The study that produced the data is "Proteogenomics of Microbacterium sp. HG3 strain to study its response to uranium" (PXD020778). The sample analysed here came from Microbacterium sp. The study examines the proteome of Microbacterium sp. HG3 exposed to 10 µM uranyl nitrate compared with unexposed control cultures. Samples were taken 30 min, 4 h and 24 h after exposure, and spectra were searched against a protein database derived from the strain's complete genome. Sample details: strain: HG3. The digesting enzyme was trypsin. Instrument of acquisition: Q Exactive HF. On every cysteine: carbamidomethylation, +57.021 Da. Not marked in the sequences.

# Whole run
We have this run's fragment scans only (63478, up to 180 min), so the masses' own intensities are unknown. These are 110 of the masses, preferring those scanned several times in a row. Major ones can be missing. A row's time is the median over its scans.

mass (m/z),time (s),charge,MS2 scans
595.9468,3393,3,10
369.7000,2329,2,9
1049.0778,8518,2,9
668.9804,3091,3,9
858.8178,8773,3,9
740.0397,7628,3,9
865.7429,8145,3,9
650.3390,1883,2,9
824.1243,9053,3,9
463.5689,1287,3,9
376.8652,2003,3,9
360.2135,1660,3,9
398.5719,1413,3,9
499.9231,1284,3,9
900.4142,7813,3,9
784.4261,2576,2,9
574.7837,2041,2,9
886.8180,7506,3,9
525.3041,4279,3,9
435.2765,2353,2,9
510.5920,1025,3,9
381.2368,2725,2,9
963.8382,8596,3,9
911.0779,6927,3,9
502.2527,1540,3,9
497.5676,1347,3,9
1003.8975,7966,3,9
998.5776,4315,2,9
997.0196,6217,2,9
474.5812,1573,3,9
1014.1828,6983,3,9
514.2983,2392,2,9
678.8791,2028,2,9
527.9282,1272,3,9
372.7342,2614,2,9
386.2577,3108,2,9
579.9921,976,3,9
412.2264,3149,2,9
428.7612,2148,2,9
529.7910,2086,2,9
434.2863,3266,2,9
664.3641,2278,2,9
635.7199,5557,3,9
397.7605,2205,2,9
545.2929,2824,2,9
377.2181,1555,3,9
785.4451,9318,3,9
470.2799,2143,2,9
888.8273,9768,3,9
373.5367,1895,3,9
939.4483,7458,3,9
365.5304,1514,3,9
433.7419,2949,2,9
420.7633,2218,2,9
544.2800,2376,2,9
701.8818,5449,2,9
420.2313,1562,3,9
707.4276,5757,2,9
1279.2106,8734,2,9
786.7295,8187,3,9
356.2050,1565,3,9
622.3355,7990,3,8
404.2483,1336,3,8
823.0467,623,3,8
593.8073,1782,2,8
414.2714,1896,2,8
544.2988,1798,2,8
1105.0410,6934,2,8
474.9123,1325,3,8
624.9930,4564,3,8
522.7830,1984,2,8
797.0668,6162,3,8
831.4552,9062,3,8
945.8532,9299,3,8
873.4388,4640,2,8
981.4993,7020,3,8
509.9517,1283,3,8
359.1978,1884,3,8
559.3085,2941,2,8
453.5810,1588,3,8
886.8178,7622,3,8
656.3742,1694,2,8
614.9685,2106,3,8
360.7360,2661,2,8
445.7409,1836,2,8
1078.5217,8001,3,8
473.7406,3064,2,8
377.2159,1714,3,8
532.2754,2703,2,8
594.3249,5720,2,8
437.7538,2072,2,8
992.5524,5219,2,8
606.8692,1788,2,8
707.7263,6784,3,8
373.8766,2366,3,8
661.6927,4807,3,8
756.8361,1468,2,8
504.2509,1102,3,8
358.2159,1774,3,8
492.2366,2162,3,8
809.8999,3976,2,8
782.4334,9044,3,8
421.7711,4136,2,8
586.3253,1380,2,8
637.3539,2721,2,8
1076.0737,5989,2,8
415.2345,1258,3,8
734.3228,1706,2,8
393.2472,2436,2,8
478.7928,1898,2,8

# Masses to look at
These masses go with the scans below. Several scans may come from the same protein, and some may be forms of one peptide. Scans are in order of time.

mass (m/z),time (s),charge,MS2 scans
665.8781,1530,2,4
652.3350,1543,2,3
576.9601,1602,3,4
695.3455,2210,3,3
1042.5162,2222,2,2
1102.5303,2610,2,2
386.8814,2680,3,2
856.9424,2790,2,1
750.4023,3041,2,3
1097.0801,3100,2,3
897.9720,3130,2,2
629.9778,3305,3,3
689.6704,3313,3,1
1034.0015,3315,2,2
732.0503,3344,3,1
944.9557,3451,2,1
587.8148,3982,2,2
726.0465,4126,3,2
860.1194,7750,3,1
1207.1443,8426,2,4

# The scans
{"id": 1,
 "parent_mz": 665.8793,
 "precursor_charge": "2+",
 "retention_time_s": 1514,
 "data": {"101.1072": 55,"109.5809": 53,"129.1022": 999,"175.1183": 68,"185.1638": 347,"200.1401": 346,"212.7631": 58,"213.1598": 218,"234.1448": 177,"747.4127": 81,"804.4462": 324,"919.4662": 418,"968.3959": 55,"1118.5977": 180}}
Peak assignments: 175.1183 (y1 +R) | 747.4127 (y6) | 804.4462 (y7 +G) | 919.4662 (y8 +D) | 1118.5977 (y10 +AK) | 213.1598 (b2 +LV) | 185.1638 (a2) | 200.1401 (int AK) | 101.1072 (imm K)
Rank 1: LVAKDGPYAQLR [0.90]
Source protein: 50S ribosomal protein L2 (rplB, A0ACD4B3S3, Microbacterium maritypicum)

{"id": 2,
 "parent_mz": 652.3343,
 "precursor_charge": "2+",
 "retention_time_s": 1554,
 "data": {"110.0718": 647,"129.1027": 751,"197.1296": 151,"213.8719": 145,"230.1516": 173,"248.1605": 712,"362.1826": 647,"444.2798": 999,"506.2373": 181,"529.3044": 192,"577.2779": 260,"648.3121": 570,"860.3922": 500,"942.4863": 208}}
Peak assignments: 248.1605 (y2 +TK) | 444.2798 (y4 +PV) | 942.4863 (y10) | 362.1826 (b3 +(-17.03)-QIH) | 506.2373 (b5 +SG) | 577.2779 (b6 +A) | 648.3121 (b7 +A) | 860.3922 (b9 +PD) | 129.1027 (y1-H2O) | 230.1516 (y2-H2O) | 197.1296 (a2) | 110.0718 (imm H)
Rank 1: (-17.03)-QIHSGAAPDPVTK [0.99]
Source protein: Bifunctional o-acetylhomoserine/o-acetylserine sulfhydrylase (PWF71_10400, A0AAJ5SJU6, Microbacterium maritypicum)

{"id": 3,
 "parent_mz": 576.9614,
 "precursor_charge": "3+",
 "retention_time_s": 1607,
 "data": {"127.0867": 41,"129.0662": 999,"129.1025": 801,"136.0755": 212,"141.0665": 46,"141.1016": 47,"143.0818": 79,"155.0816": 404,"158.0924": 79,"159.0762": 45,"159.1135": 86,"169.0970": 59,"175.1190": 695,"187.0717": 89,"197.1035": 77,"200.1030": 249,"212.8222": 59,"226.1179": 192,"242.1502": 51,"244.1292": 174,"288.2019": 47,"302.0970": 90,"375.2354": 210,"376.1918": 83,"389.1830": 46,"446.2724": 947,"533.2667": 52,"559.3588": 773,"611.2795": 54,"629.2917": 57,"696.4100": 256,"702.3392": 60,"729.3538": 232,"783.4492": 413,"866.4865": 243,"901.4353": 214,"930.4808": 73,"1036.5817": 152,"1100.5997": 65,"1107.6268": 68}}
Peak assignments: 175.1190 (y1 +R) | 288.2019 (y2 +I) | 375.2354 (y3 +S) | 446.2724 (y4 +A) | 559.3588 (y5 +I) | 696.4100 (y6 +H) | 783.4492 (y7 +S) | 930.4808 (y8 +M(+15.99)) | 1100.5997 (y10 +GI) | 129.0662 (b2 +GA) | 200.1030 (b3 +A) | 629.2917 (b7) | 158.0924 (y1-NH3) | 866.4865 (y8-CH4SO) | 1107.6268 (y11-CH4SO) | 611.2795 (b7-H2O) | 141.0665 (int AS-H2O) | 143.0818 (int AA) | 159.0762 (int AS) | 187.0717 (int AD) | 242.1502 (int AGI) | 244.1292 (int DK) | 302.0970 (int ADD) | 389.1830 (int AGIM(+15.99))
Rank 1: GAADDKAGIM(+15.99)SHIASIR [0.99]
Source protein: Dipeptidase (MLI01_10630, A0A4Y4B359, Microbacterium maritypicum)

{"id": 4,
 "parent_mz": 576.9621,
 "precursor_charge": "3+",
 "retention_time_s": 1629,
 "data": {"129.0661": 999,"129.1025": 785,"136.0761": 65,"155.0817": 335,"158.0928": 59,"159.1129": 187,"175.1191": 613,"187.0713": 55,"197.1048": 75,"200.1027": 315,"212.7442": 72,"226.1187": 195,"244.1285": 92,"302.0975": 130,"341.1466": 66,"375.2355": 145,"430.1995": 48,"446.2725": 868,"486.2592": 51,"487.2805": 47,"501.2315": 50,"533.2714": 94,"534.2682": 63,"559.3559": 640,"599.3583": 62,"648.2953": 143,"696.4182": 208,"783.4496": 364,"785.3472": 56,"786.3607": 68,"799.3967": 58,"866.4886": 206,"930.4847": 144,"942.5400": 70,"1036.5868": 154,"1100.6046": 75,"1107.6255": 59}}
Same precursor as scan 3 and at about the same time. Recurring here: scan 3's b3, y1, y3, y4, y5, y6, y7 and y8.
Peak assignments: 175.1191 (y1 +R) | 375.2355 (y3 +SI) | 446.2725 (y4 +A) | 559.3559 (y5 +I) | 696.4182 (y6 +H) | 783.4496 (y7 +S) | 930.4847 (y8 +M(+15.99)) | 129.0661 (b2 +GA) | 200.1027 (b3 +A) | 799.3967 (b9) | 158.0928 (y1-NH3) | 866.4886 (y8-CH4SO) | 1036.5868 (y10-CH4SO) | 1107.6255 (y11-CH4SO) | 187.0713 (int AD) | 244.1285 (int DK) | 302.0975 (int ADD)
Rank 1: GAADDKAGIM(+15.99)SHIASIR [0.99]
Source protein: Dipeptidase (MLI01_10630, A0A4Y4B359, Microbacterium maritypicum)

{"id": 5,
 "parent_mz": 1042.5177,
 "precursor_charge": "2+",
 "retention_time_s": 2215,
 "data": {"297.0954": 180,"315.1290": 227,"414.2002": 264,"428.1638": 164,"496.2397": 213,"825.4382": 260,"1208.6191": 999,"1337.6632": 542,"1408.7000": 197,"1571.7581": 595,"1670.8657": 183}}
Peak assignments: 825.4382 (y7) | 1208.6191 (y11) | 1337.6632 (y12 +E) | 1408.7000 (y13 +A) | 1571.7581 (y14 +Y) | 315.1290 (b3 +QAD) | 414.2002 (b4 +V) | 496.2397 (b5-NH3)
Rank 1: QADVVYAEPTNAPPHGYVR [0.90]

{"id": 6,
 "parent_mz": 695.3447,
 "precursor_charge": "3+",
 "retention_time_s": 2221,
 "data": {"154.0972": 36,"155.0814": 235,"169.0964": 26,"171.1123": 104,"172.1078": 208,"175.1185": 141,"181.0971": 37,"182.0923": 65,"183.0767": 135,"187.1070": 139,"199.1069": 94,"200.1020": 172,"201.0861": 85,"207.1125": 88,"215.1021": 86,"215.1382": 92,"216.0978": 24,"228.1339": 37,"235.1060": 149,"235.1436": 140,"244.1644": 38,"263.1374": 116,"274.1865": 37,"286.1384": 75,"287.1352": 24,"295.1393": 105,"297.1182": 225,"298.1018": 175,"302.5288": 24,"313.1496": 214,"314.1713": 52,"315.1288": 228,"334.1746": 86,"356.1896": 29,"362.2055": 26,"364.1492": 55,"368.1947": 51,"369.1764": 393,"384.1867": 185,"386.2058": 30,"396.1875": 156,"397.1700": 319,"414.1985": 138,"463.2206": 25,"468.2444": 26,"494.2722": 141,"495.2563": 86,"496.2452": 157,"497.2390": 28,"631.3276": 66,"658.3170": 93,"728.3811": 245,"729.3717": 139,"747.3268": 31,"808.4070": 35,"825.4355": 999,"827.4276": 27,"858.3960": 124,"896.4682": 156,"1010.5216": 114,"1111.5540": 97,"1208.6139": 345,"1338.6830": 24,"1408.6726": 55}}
The same neutral mass as scan 5, in a different charge state and at about the same time. Recurring here: scan 5's b3, b4, y7 and y11.
Peak assignments: 175.1185 (y1 +R) | 274.1865 (y2 +V) | 494.2722 (y4 +GY) | 631.3276 (y5 +H) | 728.3811 (y6 +P) | 825.4355 (y7 +P) | 896.4682 (y8 +A) | 1010.5216 (y9 +N) | 1111.5540 (y10 +T) | 1208.6139 (y11 +P) | 200.1020 (b2 +QA) | 315.1288 (b3 +D) | 414.1985 (b4 +V) | 808.4070 (y7-NH3) | 182.0923 (b2-H2O) | 183.0767 (b2-NH3) | 297.1182 (b3-H2O) | 298.1018 (b3-NH3) | 396.1875 (b4-H2O) | 397.1700 (b4-NH3) | 495.2563 (b5-H2O) | 496.2452 (b5-NH3) | 658.3170 (b6-H2O) | 858.3960 (b8-H2O) | 172.1078 (a2) | 287.1352 (a3) | 169.0964 (int AP) | 171.1123 (int PT-CO) | 181.0971 (int PT-H2O) | 187.1070 (int DV-CO) | 199.1069 (int PT) | 201.0861 (int AE) | 207.1125 (int YA-CO) | 215.1021 (int DV) | 216.0978 (int TN) | 235.1060 (int YA) | 235.1436 (int VY-CO) | 263.1374 (int VY) | 286.1384 (int ADV) | 295.1393 (int PTN-H2O) | 313.1496 (int PTN) | 314.1713 (int DVV) | 334.1746 (int VYA) | 362.2055 (int VVY) | 364.1492 (int YAE) | 384.1867 (int PTNA) | 463.2206 (int VYAE)
Rank 1: QADVVYAEPTNAPPHGYVR [0.99]

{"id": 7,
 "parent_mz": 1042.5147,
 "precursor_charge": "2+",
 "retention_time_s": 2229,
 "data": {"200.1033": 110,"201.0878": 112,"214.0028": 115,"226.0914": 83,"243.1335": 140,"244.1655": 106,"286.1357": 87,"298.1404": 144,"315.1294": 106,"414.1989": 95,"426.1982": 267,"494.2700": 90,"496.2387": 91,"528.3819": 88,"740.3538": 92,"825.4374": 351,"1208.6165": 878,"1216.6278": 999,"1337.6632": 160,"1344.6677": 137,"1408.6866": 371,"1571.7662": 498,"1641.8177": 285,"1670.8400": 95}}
Same neutral mass as scan 6, at another charge and at about the same time. Shared peaks include that scan's b2, b3, b4, y4, y7 and y11.
Peak assignments: 494.2700 (y4) | 825.4374 (y7 +PPH) | 1208.6165 (y11) | 1337.6632 (y12 +E) | 1408.6866 (y13 +A) | 1571.7662 (y14 +Y) | 1670.8400 (y15 +V) | 200.1033 (b2 +QA) | 315.1294 (b3 +D) | 414.1989 (b4 +V) | 496.2387 (b5-NH3) | 201.0878 (int AE) | 298.1404 (int AEP)
Rank 1: QADVVYAEPTNAPPHGYVR [0.99]

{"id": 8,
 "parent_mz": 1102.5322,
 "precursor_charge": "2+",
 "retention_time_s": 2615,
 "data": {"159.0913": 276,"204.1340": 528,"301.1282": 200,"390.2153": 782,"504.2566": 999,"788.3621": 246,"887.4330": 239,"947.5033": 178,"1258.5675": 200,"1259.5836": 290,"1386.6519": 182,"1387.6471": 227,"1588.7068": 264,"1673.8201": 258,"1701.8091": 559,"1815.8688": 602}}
Peak assignments: 204.1340 (y2 +GK) | 390.2153 (y3 +W) | 504.2566 (y4 +N) | 788.3621 (b7) | 887.4330 (b8 +V) | 1258.5675 (b12) | 1386.6519 (b13 +Q) | 301.1282 (int NW) | 159.0913 (imm W) | 1387.6471 (b13 M+1)
Rank 1: CRATIGEVGNAEQSNINWGK [0.90]
Source protein: 50S ribosomal protein L2 (rplB, A0ACD4B3S3, Microbacterium maritypicum)

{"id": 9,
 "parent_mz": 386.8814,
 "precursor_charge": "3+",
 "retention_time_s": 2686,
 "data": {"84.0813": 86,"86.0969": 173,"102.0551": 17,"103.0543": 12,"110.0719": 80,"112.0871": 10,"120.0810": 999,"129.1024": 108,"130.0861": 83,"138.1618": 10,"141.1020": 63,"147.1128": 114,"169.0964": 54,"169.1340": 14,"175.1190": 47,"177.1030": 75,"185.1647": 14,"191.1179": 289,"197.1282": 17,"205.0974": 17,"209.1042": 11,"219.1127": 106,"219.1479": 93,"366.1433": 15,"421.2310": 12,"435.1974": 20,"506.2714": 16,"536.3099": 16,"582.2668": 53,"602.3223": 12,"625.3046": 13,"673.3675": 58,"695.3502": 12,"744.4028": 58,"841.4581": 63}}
Peak assignments: 147.1128 (y1 +K) | 536.3099 (y4 +EFL) | 673.3675 (y5 +H) | 744.4028 (y6 +A) | 841.4581 (y7 +P) | 421.2310 (y7 2+) | 219.1127 (b2 +AF) | 129.1024 (y1-H2O) | 130.0861 (y1-NH3) | 191.1179 (a2) | 141.1020 (int PA-CO) | 169.0964 (int PA) | 169.1340 (int VP-CO) | 197.1282 (int VP) | 209.1042 (int AH) | 435.1974 (int PAHE) | 582.2668 (int PAHEF) | 695.3502 (int PAHEFL) | 84.0813 (imm K-NH3) | 86.0969 (imm L/I) | 102.0551 (imm E) | 110.0719 (imm H) | 120.0810 (imm F)
Rank 1: AFVPAHEFLK [0.99]

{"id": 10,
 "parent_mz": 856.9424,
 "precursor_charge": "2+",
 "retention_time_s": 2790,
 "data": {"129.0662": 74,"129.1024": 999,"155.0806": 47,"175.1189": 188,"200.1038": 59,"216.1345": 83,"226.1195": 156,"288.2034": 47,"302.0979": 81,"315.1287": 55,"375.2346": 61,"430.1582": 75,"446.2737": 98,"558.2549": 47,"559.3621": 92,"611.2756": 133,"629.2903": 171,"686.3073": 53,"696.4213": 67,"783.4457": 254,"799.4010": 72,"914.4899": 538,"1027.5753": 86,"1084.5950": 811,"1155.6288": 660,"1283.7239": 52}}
Compared with scan 3, this peptide measures about 15.99 Da lighter. Shared peaks include scan 3's b7, y1, y2, y3, y4, y5, y6 and y7. Shifted by that mass: that scan's y8 to 914.4899, y10 to 1084.5950.
Peak assignments: 175.1189 (y1 +R) | 288.2034 (y2 +I) | 375.2346 (y3 +S) | 446.2737 (y4 +A) | 559.3621 (y5 +I) | 696.4213 (y6 +H) | 783.4457 (y7 +S) | 914.4899 (y8 +M) | 1027.5753 (y9 +I) | 1084.5950 (y10 +G) | 1155.6288 (y11 +A) | 1283.7239 (y12 +K) | 129.0662 (b2 +GA) | 200.1038 (b3 +A) | 315.1287 (b4 +D) | 430.1582 (b5 +D) | 558.2549 (b6 +K) | 629.2903 (b7 +A) | 686.3073 (b8 +G) | 799.4010 (b9 +I) | 611.2756 (b7-H2O) | 302.0979 (int ADD)
Rank 1: GAADDKAGIMSHIASIR [0.99]
Source protein: Dipeptidase (MLI01_10630, A0A4Y4B359, Microbacterium maritypicum)

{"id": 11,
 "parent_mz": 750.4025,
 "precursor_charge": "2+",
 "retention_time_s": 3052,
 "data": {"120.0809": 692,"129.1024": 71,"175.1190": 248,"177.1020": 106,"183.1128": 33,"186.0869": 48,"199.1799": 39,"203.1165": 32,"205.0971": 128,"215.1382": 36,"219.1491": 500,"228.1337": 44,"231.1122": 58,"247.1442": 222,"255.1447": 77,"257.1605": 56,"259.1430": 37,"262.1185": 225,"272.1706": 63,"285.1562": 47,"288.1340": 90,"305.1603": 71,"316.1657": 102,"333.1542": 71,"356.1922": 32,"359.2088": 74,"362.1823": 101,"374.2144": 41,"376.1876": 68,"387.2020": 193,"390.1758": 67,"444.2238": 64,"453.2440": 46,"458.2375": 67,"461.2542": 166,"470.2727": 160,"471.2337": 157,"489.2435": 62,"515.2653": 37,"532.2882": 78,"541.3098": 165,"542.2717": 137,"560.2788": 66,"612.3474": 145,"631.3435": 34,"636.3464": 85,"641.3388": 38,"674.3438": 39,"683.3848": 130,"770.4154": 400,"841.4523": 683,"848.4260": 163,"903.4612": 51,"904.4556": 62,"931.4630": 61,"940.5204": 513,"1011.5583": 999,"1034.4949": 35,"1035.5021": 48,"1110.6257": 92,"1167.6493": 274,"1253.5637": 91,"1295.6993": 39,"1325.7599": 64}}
Peak assignments: 175.1190 (y1 +R) | 272.1706 (y2 +P) | 470.2727 (y4 +PT) | 541.3098 (y5 +A) | 612.3474 (y6 +A) | 683.3848 (y7 +A) | 770.4154 (y8 +S) | 841.4523 (y9 +A) | 940.5204 (y10 +V) | 1011.5583 (y11 +A) | 1110.6257 (y12 +V) | 1167.6493 (y13 +G) | 1295.6993 (y15 +GA) | 205.0971 (b2 +GF) | 262.1185 (b3 +G) | 333.1542 (b4 +A) | 390.1758 (b5 +G) | 489.2435 (b6 +V) | 560.2788 (b7 +A) | 255.1447 (y2-NH3) | 356.1922 (y3-NH3) | 453.2440 (y4-NH3) | 471.2337 (b6-H2O) | 542.2717 (b7-H2O) | 641.3388 (b8-H2O) | 177.1020 (a2) | 305.1603 (a4) | 362.1823 (a5) | 461.2542 (a6) | 532.2882 (a7) | 186.0869 (int GAG) | 228.1337 (int AGV) | 285.1562 (int GAGV) | 120.0809 (imm F)
Rank 1: GFGAGVAVASAAAPTPR [0.99]

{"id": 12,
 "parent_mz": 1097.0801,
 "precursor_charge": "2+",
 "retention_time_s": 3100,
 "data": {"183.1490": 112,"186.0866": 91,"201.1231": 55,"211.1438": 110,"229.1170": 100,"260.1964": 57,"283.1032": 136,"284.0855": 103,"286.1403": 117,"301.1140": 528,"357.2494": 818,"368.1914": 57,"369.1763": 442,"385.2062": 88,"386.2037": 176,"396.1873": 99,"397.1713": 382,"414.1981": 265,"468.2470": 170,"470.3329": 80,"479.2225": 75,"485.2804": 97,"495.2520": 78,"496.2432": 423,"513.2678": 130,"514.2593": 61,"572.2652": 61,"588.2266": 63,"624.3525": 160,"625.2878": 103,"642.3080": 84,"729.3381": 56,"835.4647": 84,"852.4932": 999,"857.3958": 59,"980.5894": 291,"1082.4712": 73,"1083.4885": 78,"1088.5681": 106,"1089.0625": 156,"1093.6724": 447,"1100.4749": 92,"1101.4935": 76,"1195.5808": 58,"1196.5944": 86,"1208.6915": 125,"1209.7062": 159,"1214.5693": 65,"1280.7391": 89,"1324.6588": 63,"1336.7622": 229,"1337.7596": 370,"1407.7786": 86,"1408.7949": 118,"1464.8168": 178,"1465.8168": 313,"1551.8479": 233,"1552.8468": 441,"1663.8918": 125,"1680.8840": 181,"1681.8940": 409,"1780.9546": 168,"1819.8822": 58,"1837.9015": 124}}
Peak assignments: 260.1964 (y2 +LK) | 357.2494 (y3 +P) | 470.3329 (y4 +L) | 852.4932 (y8) | 980.5894 (y9 +K) | 1093.6724 (y10 +I) | 1208.6915 (y11 +D) | 1336.7622 (y13 +GA) | 1464.8168 (y15 +GA) | 1551.8479 (y16 +S) | 1680.8840 (y17 +E) | 186.0866 (b2 +QG) | 301.1140 (b3 +D) | 414.1981 (b4 +I) | 513.2678 (b5 +V) | 642.3080 (b6 +E) | 729.3381 (b7 +S) | 857.3958 (b9 +GA) | 1100.4749 (b12 +GAD) | 835.4647 (y8-NH3) | 283.1032 (b3-H2O) | 284.0855 (b3-NH3) | 396.1873 (b4-H2O) | 397.1713 (b4-NH3) | 495.2520 (b5-H2O) | 496.2432 (b5-NH3) | 625.2878 (b6-NH3) | 1082.4712 (b12-H2O) | 1819.8822 (b19-NH3) | 386.2037 (a4) | 1088.5681 (prec-NH3 2+) | 183.1490 (int LP-CO) | 201.1231 (int DI-CO) | 211.1438 (int LP) | 229.1170 (int DI) | 286.1403 (int GDI) | 385.2062 (int GDIV) | 1089.0625 (prec-NH3 2+ M+1) | 1337.7596 (y13 M+1) | 1465.8168 (y15 M+1)
Rank 1: QGDIVESGAGADIKPGNNLPLK [0.99]
Source protein: 50S ribosomal protein L2 (rplB, A0ACD4B3S3, Microbacterium maritypicum)

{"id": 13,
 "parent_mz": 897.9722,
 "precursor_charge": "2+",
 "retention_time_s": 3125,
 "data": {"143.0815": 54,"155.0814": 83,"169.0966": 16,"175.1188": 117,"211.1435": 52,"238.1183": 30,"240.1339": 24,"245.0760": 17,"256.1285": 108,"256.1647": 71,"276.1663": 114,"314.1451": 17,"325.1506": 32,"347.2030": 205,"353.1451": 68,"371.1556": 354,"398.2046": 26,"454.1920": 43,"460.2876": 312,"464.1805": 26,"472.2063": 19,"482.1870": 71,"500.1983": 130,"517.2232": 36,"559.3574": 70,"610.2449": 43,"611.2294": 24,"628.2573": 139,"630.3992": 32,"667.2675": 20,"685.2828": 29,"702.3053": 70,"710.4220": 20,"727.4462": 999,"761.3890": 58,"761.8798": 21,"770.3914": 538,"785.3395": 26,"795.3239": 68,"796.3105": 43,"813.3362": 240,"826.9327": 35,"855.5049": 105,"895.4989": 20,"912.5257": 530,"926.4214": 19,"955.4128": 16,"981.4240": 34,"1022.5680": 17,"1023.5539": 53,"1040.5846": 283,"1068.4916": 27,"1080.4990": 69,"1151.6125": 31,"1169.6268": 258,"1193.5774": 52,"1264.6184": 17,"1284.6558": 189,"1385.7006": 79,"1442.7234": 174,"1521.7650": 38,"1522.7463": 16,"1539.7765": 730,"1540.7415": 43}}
Peak assignments: 175.1188 (y1 +R) | 276.1663 (y2 +T) | 347.2030 (y3 +A) | 460.2876 (y4 +L) | 559.3574 (y5 +V) | 630.3992 (y6 +A) | 727.4462 (y7 +P) | 855.5049 (y8 +Q) | 912.5257 (y9 +G) | 1040.5846 (y10 +Q) | 1169.6268 (y11 +E) | 1284.6558 (y12 +D) | 1385.7006 (y13 +T) | 1442.7234 (y14 +G) | 1539.7765 (y15 +P) | 770.3914 (y15 2+) | 826.9327 (y16 2+ +I) | 143.0815 (b2 +AA) | 256.1647 (b3 +I) | 1068.4916 (b11) | 710.4220 (y7-NH3) | 895.4989 (y9-NH3) | 1022.5680 (y10-H2O) | 1023.5539 (y10-NH3) | 1151.6125 (y11-H2O) | 1521.7650 (y15-H2O) | 1522.7463 (y15-NH3) | 761.3890 (y15-H2O 2+) | 761.8798 (y15-NH3 2+) | 155.0814 (int PG) | 169.0966 (int PA) | 211.1435 (int IP) | 238.1183 (int PGT-H2O) | 245.0760 (int DE) | 256.1285 (int PGT) | 314.1451 (int QGQ) | 371.1556 (int PGTD) | 500.1983 (int PGTDE) | 628.2573 (int PGTDEQ)
Rank 1: AAIPGTDEQGQPAVLATR [0.99]
Source protein: Dipeptidase (MLI01_10630, A0A4Y4B359, Microbacterium maritypicum)

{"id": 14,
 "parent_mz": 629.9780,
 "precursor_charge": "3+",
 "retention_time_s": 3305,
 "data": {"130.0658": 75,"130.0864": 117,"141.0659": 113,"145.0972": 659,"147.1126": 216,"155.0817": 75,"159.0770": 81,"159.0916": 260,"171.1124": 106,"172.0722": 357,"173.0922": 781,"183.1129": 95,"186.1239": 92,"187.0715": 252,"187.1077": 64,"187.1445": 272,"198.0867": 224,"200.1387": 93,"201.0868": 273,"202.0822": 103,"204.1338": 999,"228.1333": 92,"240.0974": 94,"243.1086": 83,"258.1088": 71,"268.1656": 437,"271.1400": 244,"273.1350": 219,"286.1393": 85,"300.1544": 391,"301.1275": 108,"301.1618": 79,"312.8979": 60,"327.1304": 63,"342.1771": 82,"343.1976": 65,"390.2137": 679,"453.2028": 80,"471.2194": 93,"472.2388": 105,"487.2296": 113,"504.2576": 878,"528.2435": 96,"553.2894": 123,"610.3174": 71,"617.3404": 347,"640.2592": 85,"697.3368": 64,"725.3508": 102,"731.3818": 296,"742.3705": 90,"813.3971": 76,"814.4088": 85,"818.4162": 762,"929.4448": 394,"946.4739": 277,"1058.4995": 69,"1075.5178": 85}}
Against scan 8, this peptide measures about 316.14 Da lighter. The peaks in common include that scan's y2, y3 and y4.
Peak assignments: 147.1126 (y1 +K) | 204.1338 (y2 +G) | 390.2137 (y3 +W) | 504.2576 (y4 +N) | 617.3404 (y5 +I) | 731.3818 (y6 +N) | 818.4162 (y7 +S) | 946.4739 (y8 +Q) | 1075.5178 (y9 +E) | 173.0922 (b2 +AT) | 343.1976 (b4 +IG) | 472.2388 (b5 +E) | 742.3705 (b8 +VGN) | 130.0864 (y1-NH3) | 186.1239 (y2-H2O) | 187.1077 (y2-NH3) | 487.2296 (y4-NH3) | 929.4448 (y8-NH3) | 1058.4995 (y9-NH3) | 155.0817 (b2-H2O) | 268.1656 (b3-H2O) | 610.3174 (b7-H2O) | 725.3508 (b8-NH3) | 145.0972 (a2) | 159.0770 (int GE-CO) | 171.1124 (int IG) | 172.0722 (int GN) | 187.0715 (int GE) | 200.1387 (int NI-CO) | 201.0868 (int AE) | 202.0822 (int SN) | 228.1333 (int NI) | 240.0974 (int EQ-H2O) | 243.1086 (int GNA) | 258.1088 (int EQ) | 271.1400 (int VGN) | 273.1350 (int NW-CO) | 286.1393 (int GEV) | 300.1544 (int IGE) | 301.1275 (int NW) | 342.1771 (int NIN) | 159.0916 (imm W)
Rank 1: ATIGEVGNAEQSNINWGK [0.99]
Source protein: 50S ribosomal protein L2 (rplB, A0ACD4B3S3, Microbacterium maritypicum)

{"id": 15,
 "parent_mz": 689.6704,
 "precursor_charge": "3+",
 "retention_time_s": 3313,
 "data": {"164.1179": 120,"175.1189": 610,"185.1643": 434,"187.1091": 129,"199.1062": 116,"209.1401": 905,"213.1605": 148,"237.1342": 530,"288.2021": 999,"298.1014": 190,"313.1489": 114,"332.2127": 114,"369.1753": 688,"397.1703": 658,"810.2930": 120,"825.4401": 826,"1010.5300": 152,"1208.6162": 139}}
Compared with scan 6, the neutral mass is about 17.02 Da lighter. The peaks in common include scan 6's y1, y7, y9 and y11. Shifted by that mass: scan 6's b3 to 298.1014, b4 to 397.1703.
Peak assignments: 175.1189 (y1 +R) | 825.4401 (y7) | 1010.5300 (y9 +NA) | 1208.6162 (y11 +PT) | 298.1014 (b3 +(-17.03)-QAD) | 397.1703 (b4 +V) | 369.1753 (a4) | 313.1489 (int PTN)
Rank 1: (-17.03)-QADVVYAEPTNAPPHGYVR [0.90]

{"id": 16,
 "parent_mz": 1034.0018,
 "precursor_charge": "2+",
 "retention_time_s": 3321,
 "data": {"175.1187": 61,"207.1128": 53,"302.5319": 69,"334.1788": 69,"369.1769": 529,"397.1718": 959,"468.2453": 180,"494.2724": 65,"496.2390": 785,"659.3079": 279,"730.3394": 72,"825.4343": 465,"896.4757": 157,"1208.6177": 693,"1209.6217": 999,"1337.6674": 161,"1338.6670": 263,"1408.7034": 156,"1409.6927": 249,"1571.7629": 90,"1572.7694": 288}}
The same neutral mass as scan 15, in a different charge state and at about the same time. The peaks in common include scan 15's b4, y1, y7 and y11.
Peak assignments: 175.1187 (y1 +R) | 494.2724 (y4 +GYV) | 825.4343 (y7 +PPH) | 896.4757 (y8 +A) | 1208.6177 (y11 +PTN) | 1337.6674 (y12 +E) | 1408.7034 (y13 +A) | 1571.7629 (y14 +Y) | 397.1718 (b4) | 496.2390 (b5 +V) | 659.3079 (b6 +Y) | 730.3394 (b7 +A) | 369.1769 (a4) | 468.2453 (a5) | 334.1788 (int VYA) | 1209.6217 (y11 M+1) | 1338.6670 (y12 M+1)
Rank 1: (-17.03)-QADVVYAEPTNAPPHGYVR [0.99]

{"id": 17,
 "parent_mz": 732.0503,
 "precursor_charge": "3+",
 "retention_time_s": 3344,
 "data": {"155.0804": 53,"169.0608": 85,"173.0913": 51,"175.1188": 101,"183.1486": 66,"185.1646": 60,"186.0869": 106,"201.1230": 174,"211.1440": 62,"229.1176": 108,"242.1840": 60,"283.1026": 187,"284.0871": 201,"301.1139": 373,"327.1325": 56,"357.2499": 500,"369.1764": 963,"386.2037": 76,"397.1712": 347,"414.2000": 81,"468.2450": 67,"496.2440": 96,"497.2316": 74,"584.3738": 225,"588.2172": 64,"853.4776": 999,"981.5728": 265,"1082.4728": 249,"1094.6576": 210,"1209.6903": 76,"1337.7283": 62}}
Against scan 12, the neutral mass is about 0.98 Da heavier. Recurring here: that scan's b2, b3, b4 and y3. Moved by the same mass: scan 12's y8 to 853.4776, y9 to 981.5728, y10 to 1094.6576, y11 to 1209.6903, y13 to 1337.7283.
Peak assignments: 357.2499 (y3 +PLK) | 584.3738 (y5 +NL) | 853.4776 (y8 +PGN(+0.98)) | 981.5728 (y9 +K) | 1094.6576 (y10 +I) | 1209.6903 (y11 +D) | 1337.7283 (y13 +GA) | 186.0869 (b2 +QG) | 301.1139 (b3 +D) | 414.2000 (b4 +I) | 242.1840 (y2-H2O) | 169.0608 (b2-NH3) | 283.1026 (b3-H2O) | 284.0871 (b3-NH3) | 397.1712 (b4-NH3) | 496.2440 (b5-NH3) | 1082.4728 (b12-H2O) | 386.2037 (a4) | 155.0804 (int PG) | 183.1486 (int LP-CO) | 201.1230 (int DI-CO) | 211.1440 (int LP) | 229.1176 (int DI) | 497.2316 (int PGN(+0.98)NL)
Rank 1: QGDIVESGAGADIKPGN(+0.98)NLPLK [0.85] / QGDIVESGAGADIKPGNN(+0.98)LPLK [0.05]
Source protein: 50S ribosomal protein L2 (rplB, A0ACD4B3S3, Microbacterium maritypicum)

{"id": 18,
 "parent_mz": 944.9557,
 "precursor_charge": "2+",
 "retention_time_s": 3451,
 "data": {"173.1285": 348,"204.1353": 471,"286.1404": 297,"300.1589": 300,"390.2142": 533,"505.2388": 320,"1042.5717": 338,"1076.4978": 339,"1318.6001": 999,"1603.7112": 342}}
Relative to scan 14, the neutral mass is about 0.98 Da heavier. The peaks in common include that scan's y2 and y3. Shifted by that mass: scan 14's y4 to 505.2388, y9 to 1076.4978.
Peak assignments: 204.1353 (y2 +GK) | 390.2142 (y3 +W) | 505.2388 (y4 +N(+0.98)) | 1076.4978 (y9) | 1318.6001 (y12 +GNA) | 1603.7112 (y15 +GEV) | 286.1404 (int GEV)
Rank 1: ATIGEVGNAEQSNIN(+0.98)WGK [0.85]
Source protein: 50S ribosomal protein L2 (rplB, A0ACD4B3S3, Microbacterium maritypicum)

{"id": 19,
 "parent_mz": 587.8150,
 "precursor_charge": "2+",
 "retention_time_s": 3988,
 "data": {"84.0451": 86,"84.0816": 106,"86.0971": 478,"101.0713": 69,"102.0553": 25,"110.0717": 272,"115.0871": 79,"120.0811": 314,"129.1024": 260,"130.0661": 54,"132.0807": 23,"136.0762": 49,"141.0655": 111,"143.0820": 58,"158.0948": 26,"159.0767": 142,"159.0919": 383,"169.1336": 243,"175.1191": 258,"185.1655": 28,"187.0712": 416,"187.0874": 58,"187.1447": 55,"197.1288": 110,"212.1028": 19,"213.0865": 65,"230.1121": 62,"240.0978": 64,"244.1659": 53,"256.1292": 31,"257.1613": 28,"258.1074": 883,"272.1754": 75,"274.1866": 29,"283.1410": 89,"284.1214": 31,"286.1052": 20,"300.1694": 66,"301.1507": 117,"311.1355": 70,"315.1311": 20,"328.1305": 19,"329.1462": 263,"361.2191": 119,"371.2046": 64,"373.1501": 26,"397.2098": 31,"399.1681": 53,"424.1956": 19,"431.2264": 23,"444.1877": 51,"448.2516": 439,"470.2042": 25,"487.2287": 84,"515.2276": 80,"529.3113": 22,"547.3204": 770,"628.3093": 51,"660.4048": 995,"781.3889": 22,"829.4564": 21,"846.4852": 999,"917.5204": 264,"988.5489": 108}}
Peak assignments: 175.1191 (y1 +R) | 274.1866 (y2 +V) | 361.2191 (y3 +S) | 448.2516 (y4 +S) | 547.3204 (y5 +V) | 660.4048 (y6 +L) | 846.4852 (y7 +W) | 917.5204 (y8 +A) | 988.5489 (y9 +A) | 187.0712 (b2 +AD) | 258.1074 (b3 +A) | 329.1462 (b4 +A) | 515.2276 (b5 +W) | 628.3093 (b6 +L) | 158.0948 (y1-NH3) | 257.1613 (y2-NH3) | 431.2264 (y4-NH3) | 529.3113 (y5-H2O) | 829.4564 (y7-NH3) | 240.0978 (b3-H2O) | 311.1355 (b4-H2O) | 159.0767 (a2) | 230.1121 (a3) | 301.1507 (a4) | 487.2287 (a5) | 115.0871 (int AA-CO) | 143.0820 (int AA) | 272.1754 (int WL-CO) | 300.1694 (int WL) | 444.1877 (int DAAW) | 86.0971 (imm L/I) | 159.0919 (imm W)
Rank 1: ADAAWLVSSVR [0.99]
Source protein: Aminodeoxychorismate lyase (NMQ05_13780, A0ACD4B3C1, Microbacterium maritypicum)

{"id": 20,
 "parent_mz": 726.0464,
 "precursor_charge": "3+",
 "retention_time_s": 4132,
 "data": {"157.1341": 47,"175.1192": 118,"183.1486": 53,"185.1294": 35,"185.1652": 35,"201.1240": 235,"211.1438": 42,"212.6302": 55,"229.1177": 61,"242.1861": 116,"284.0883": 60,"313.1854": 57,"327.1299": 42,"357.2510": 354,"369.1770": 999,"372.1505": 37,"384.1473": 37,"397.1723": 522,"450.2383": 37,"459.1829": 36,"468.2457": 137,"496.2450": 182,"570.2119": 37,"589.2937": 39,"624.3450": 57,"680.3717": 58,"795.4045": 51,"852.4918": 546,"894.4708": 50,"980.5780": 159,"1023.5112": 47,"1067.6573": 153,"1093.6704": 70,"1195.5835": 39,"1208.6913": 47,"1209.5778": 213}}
Compared with scan 12, the neutral mass is about 17.03 Da lighter. Recurring here: scan 12's y3, y8, y9, y10 and y11. Moved by the same mass: scan 12's b3 to 284.0883, b4 to 397.1723, b5 to 496.2450.
Peak assignments: 357.2510 (y3 +PLK) | 852.4918 (y8) | 980.5780 (y9 +K) | 1093.6704 (y10 +I) | 1208.6913 (y11 +D) | 284.0883 (b3 +(-17.03)-QGD) | 397.1723 (b4 +I) | 496.2450 (b5 +V) | 242.1861 (y2-H2O) | 369.1770 (a4) | 468.2457 (a5)
Rank 1: (-17.03)-QGDIVESGAGADIKPGNNLPLK [0.90]
Source protein: 50S ribosomal protein L2 (rplB, A0ACD4B3S3, Microbacterium maritypicum)

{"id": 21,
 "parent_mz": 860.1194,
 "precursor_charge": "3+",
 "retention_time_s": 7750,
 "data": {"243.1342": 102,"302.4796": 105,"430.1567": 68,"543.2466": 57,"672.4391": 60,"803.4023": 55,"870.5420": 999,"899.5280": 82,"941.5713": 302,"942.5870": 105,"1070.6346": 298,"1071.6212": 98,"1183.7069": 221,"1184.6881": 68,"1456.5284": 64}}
Peak assignments: 672.4391 (y6) | 870.5420 (y8 +PT) | 941.5713 (y9 +A) | 1070.6346 (y10 +E) | 1183.7069 (y11 +L) | 430.1567 (b5) | 543.2466 (b6 +I) | 803.4023 (b8 +FL) | 243.1342 (int LE)
Rank 1: GADDAIFLSSDGFVLEAPTASLILR [0.90]
Source protein: Aminodeoxychorismate lyase (NMQ05_13780, A0ACD4B3C1, Microbacterium maritypicum)

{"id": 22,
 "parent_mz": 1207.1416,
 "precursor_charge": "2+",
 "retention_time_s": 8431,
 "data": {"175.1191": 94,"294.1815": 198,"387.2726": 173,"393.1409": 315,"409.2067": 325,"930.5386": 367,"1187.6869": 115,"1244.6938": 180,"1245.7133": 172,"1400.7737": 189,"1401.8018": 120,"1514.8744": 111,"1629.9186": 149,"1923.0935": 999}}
Peak assignments: 175.1191 (y1 +R) | 387.2726 (y3 +LV) | 930.5386 (y8) | 1187.6869 (y11 +GSI) | 1244.6938 (y12 +G) | 1400.7737 (y14 +GV) | 393.1409 (b4) | 294.1815 (int VPP) | 409.2067 (int PPVD)
Rank 1: DGYGVPPVDLGVGGSIPFIADLVR [0.90]
Source protein: Dipeptidase (MLI01_10630, A0A4Y4B359, Microbacterium maritypicum)

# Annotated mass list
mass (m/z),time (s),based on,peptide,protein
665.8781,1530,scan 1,LVAKDGPYAQLR,rplB
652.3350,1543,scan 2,(-17.03)-QIHSGAAPDPVTK,Bifunctional o-acetylhomoserine/o-acetylserine sulfhydrylase (A0AAJ5SJU6)
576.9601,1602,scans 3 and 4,GAADDKAGIM(+15.99)SHIASIR,Dipeptidase (A0A4Y4B359)
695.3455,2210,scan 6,QADVVYAEPTNAPPHGYVR,-
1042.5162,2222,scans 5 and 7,QADVVYAEPTNAPPHGYVR,-
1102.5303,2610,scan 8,CRATIGEVGNAEQSNINWGK,rplB
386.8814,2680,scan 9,AFVPAHEFLK,-
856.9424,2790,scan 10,GAADDKAGIMSHIASIR,Dipeptidase (A0A4Y4B359)
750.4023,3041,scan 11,GFGAGVAVASAAAPTPR,-
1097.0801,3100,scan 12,QGDIVESGAGADIKPGNNLPLK,rplB
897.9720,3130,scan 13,AAIPGTDEQGQPAVLATR,Dipeptidase (A0A4Y4B359)
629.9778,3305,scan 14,ATIGEVGNAEQSNINWGK,rplB
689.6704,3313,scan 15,(-17.03)-QADVVYAEPTNAPPHGYVR,-
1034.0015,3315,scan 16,(-17.03)-QADVVYAEPTNAPPHGYVR,-
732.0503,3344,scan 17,QGDIVESGAGADIKPGN(+0.98)NLPLK (site uncertain),rplB
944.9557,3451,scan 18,ATIGEVGNAEQSNIN(+0.98)WGK,rplB
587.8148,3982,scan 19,ADAAWLVSSVR,Aminodeoxychorismate lyase (A0ACD4B3C1)
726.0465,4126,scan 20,(-17.03)-QGDIVESGAGADIKPGNNLPLK,rplB
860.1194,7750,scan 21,GADDAIFLSSDGFVLEAPTASLILR,Aminodeoxychorismate lyase (A0ACD4B3C1)
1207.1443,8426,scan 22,DGYGVPPVDLGVGGSIPFIADLVR,Dipeptidase (A0A4Y4B359)

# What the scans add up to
- Scans 1, 8, 12, 14, 17, 18 and 20: 4 peptides of 50S ribosomal protein L2 (rplB, A0ACD4B3S3, Microbacterium maritypicum). These scans cover residues 113-134, 165-176 and 189-208 of its 279 residues.
- Scans 3, 4, 10, 13 and 22: 3 peptides of Dipeptidase (MLI01_10630, A0A4Y4B359, Microbacterium maritypicum). These scans cover residues 91-108, 152-168 and 412-435 of its 485 residues.
- Scans 19 and 21: 2 peptides of Aminodeoxychorismate lyase (NMQ05_13780, A0ACD4B3C1, Microbacterium maritypicum). These scans cover residues 181-205 and 252-262 of its 294 residues.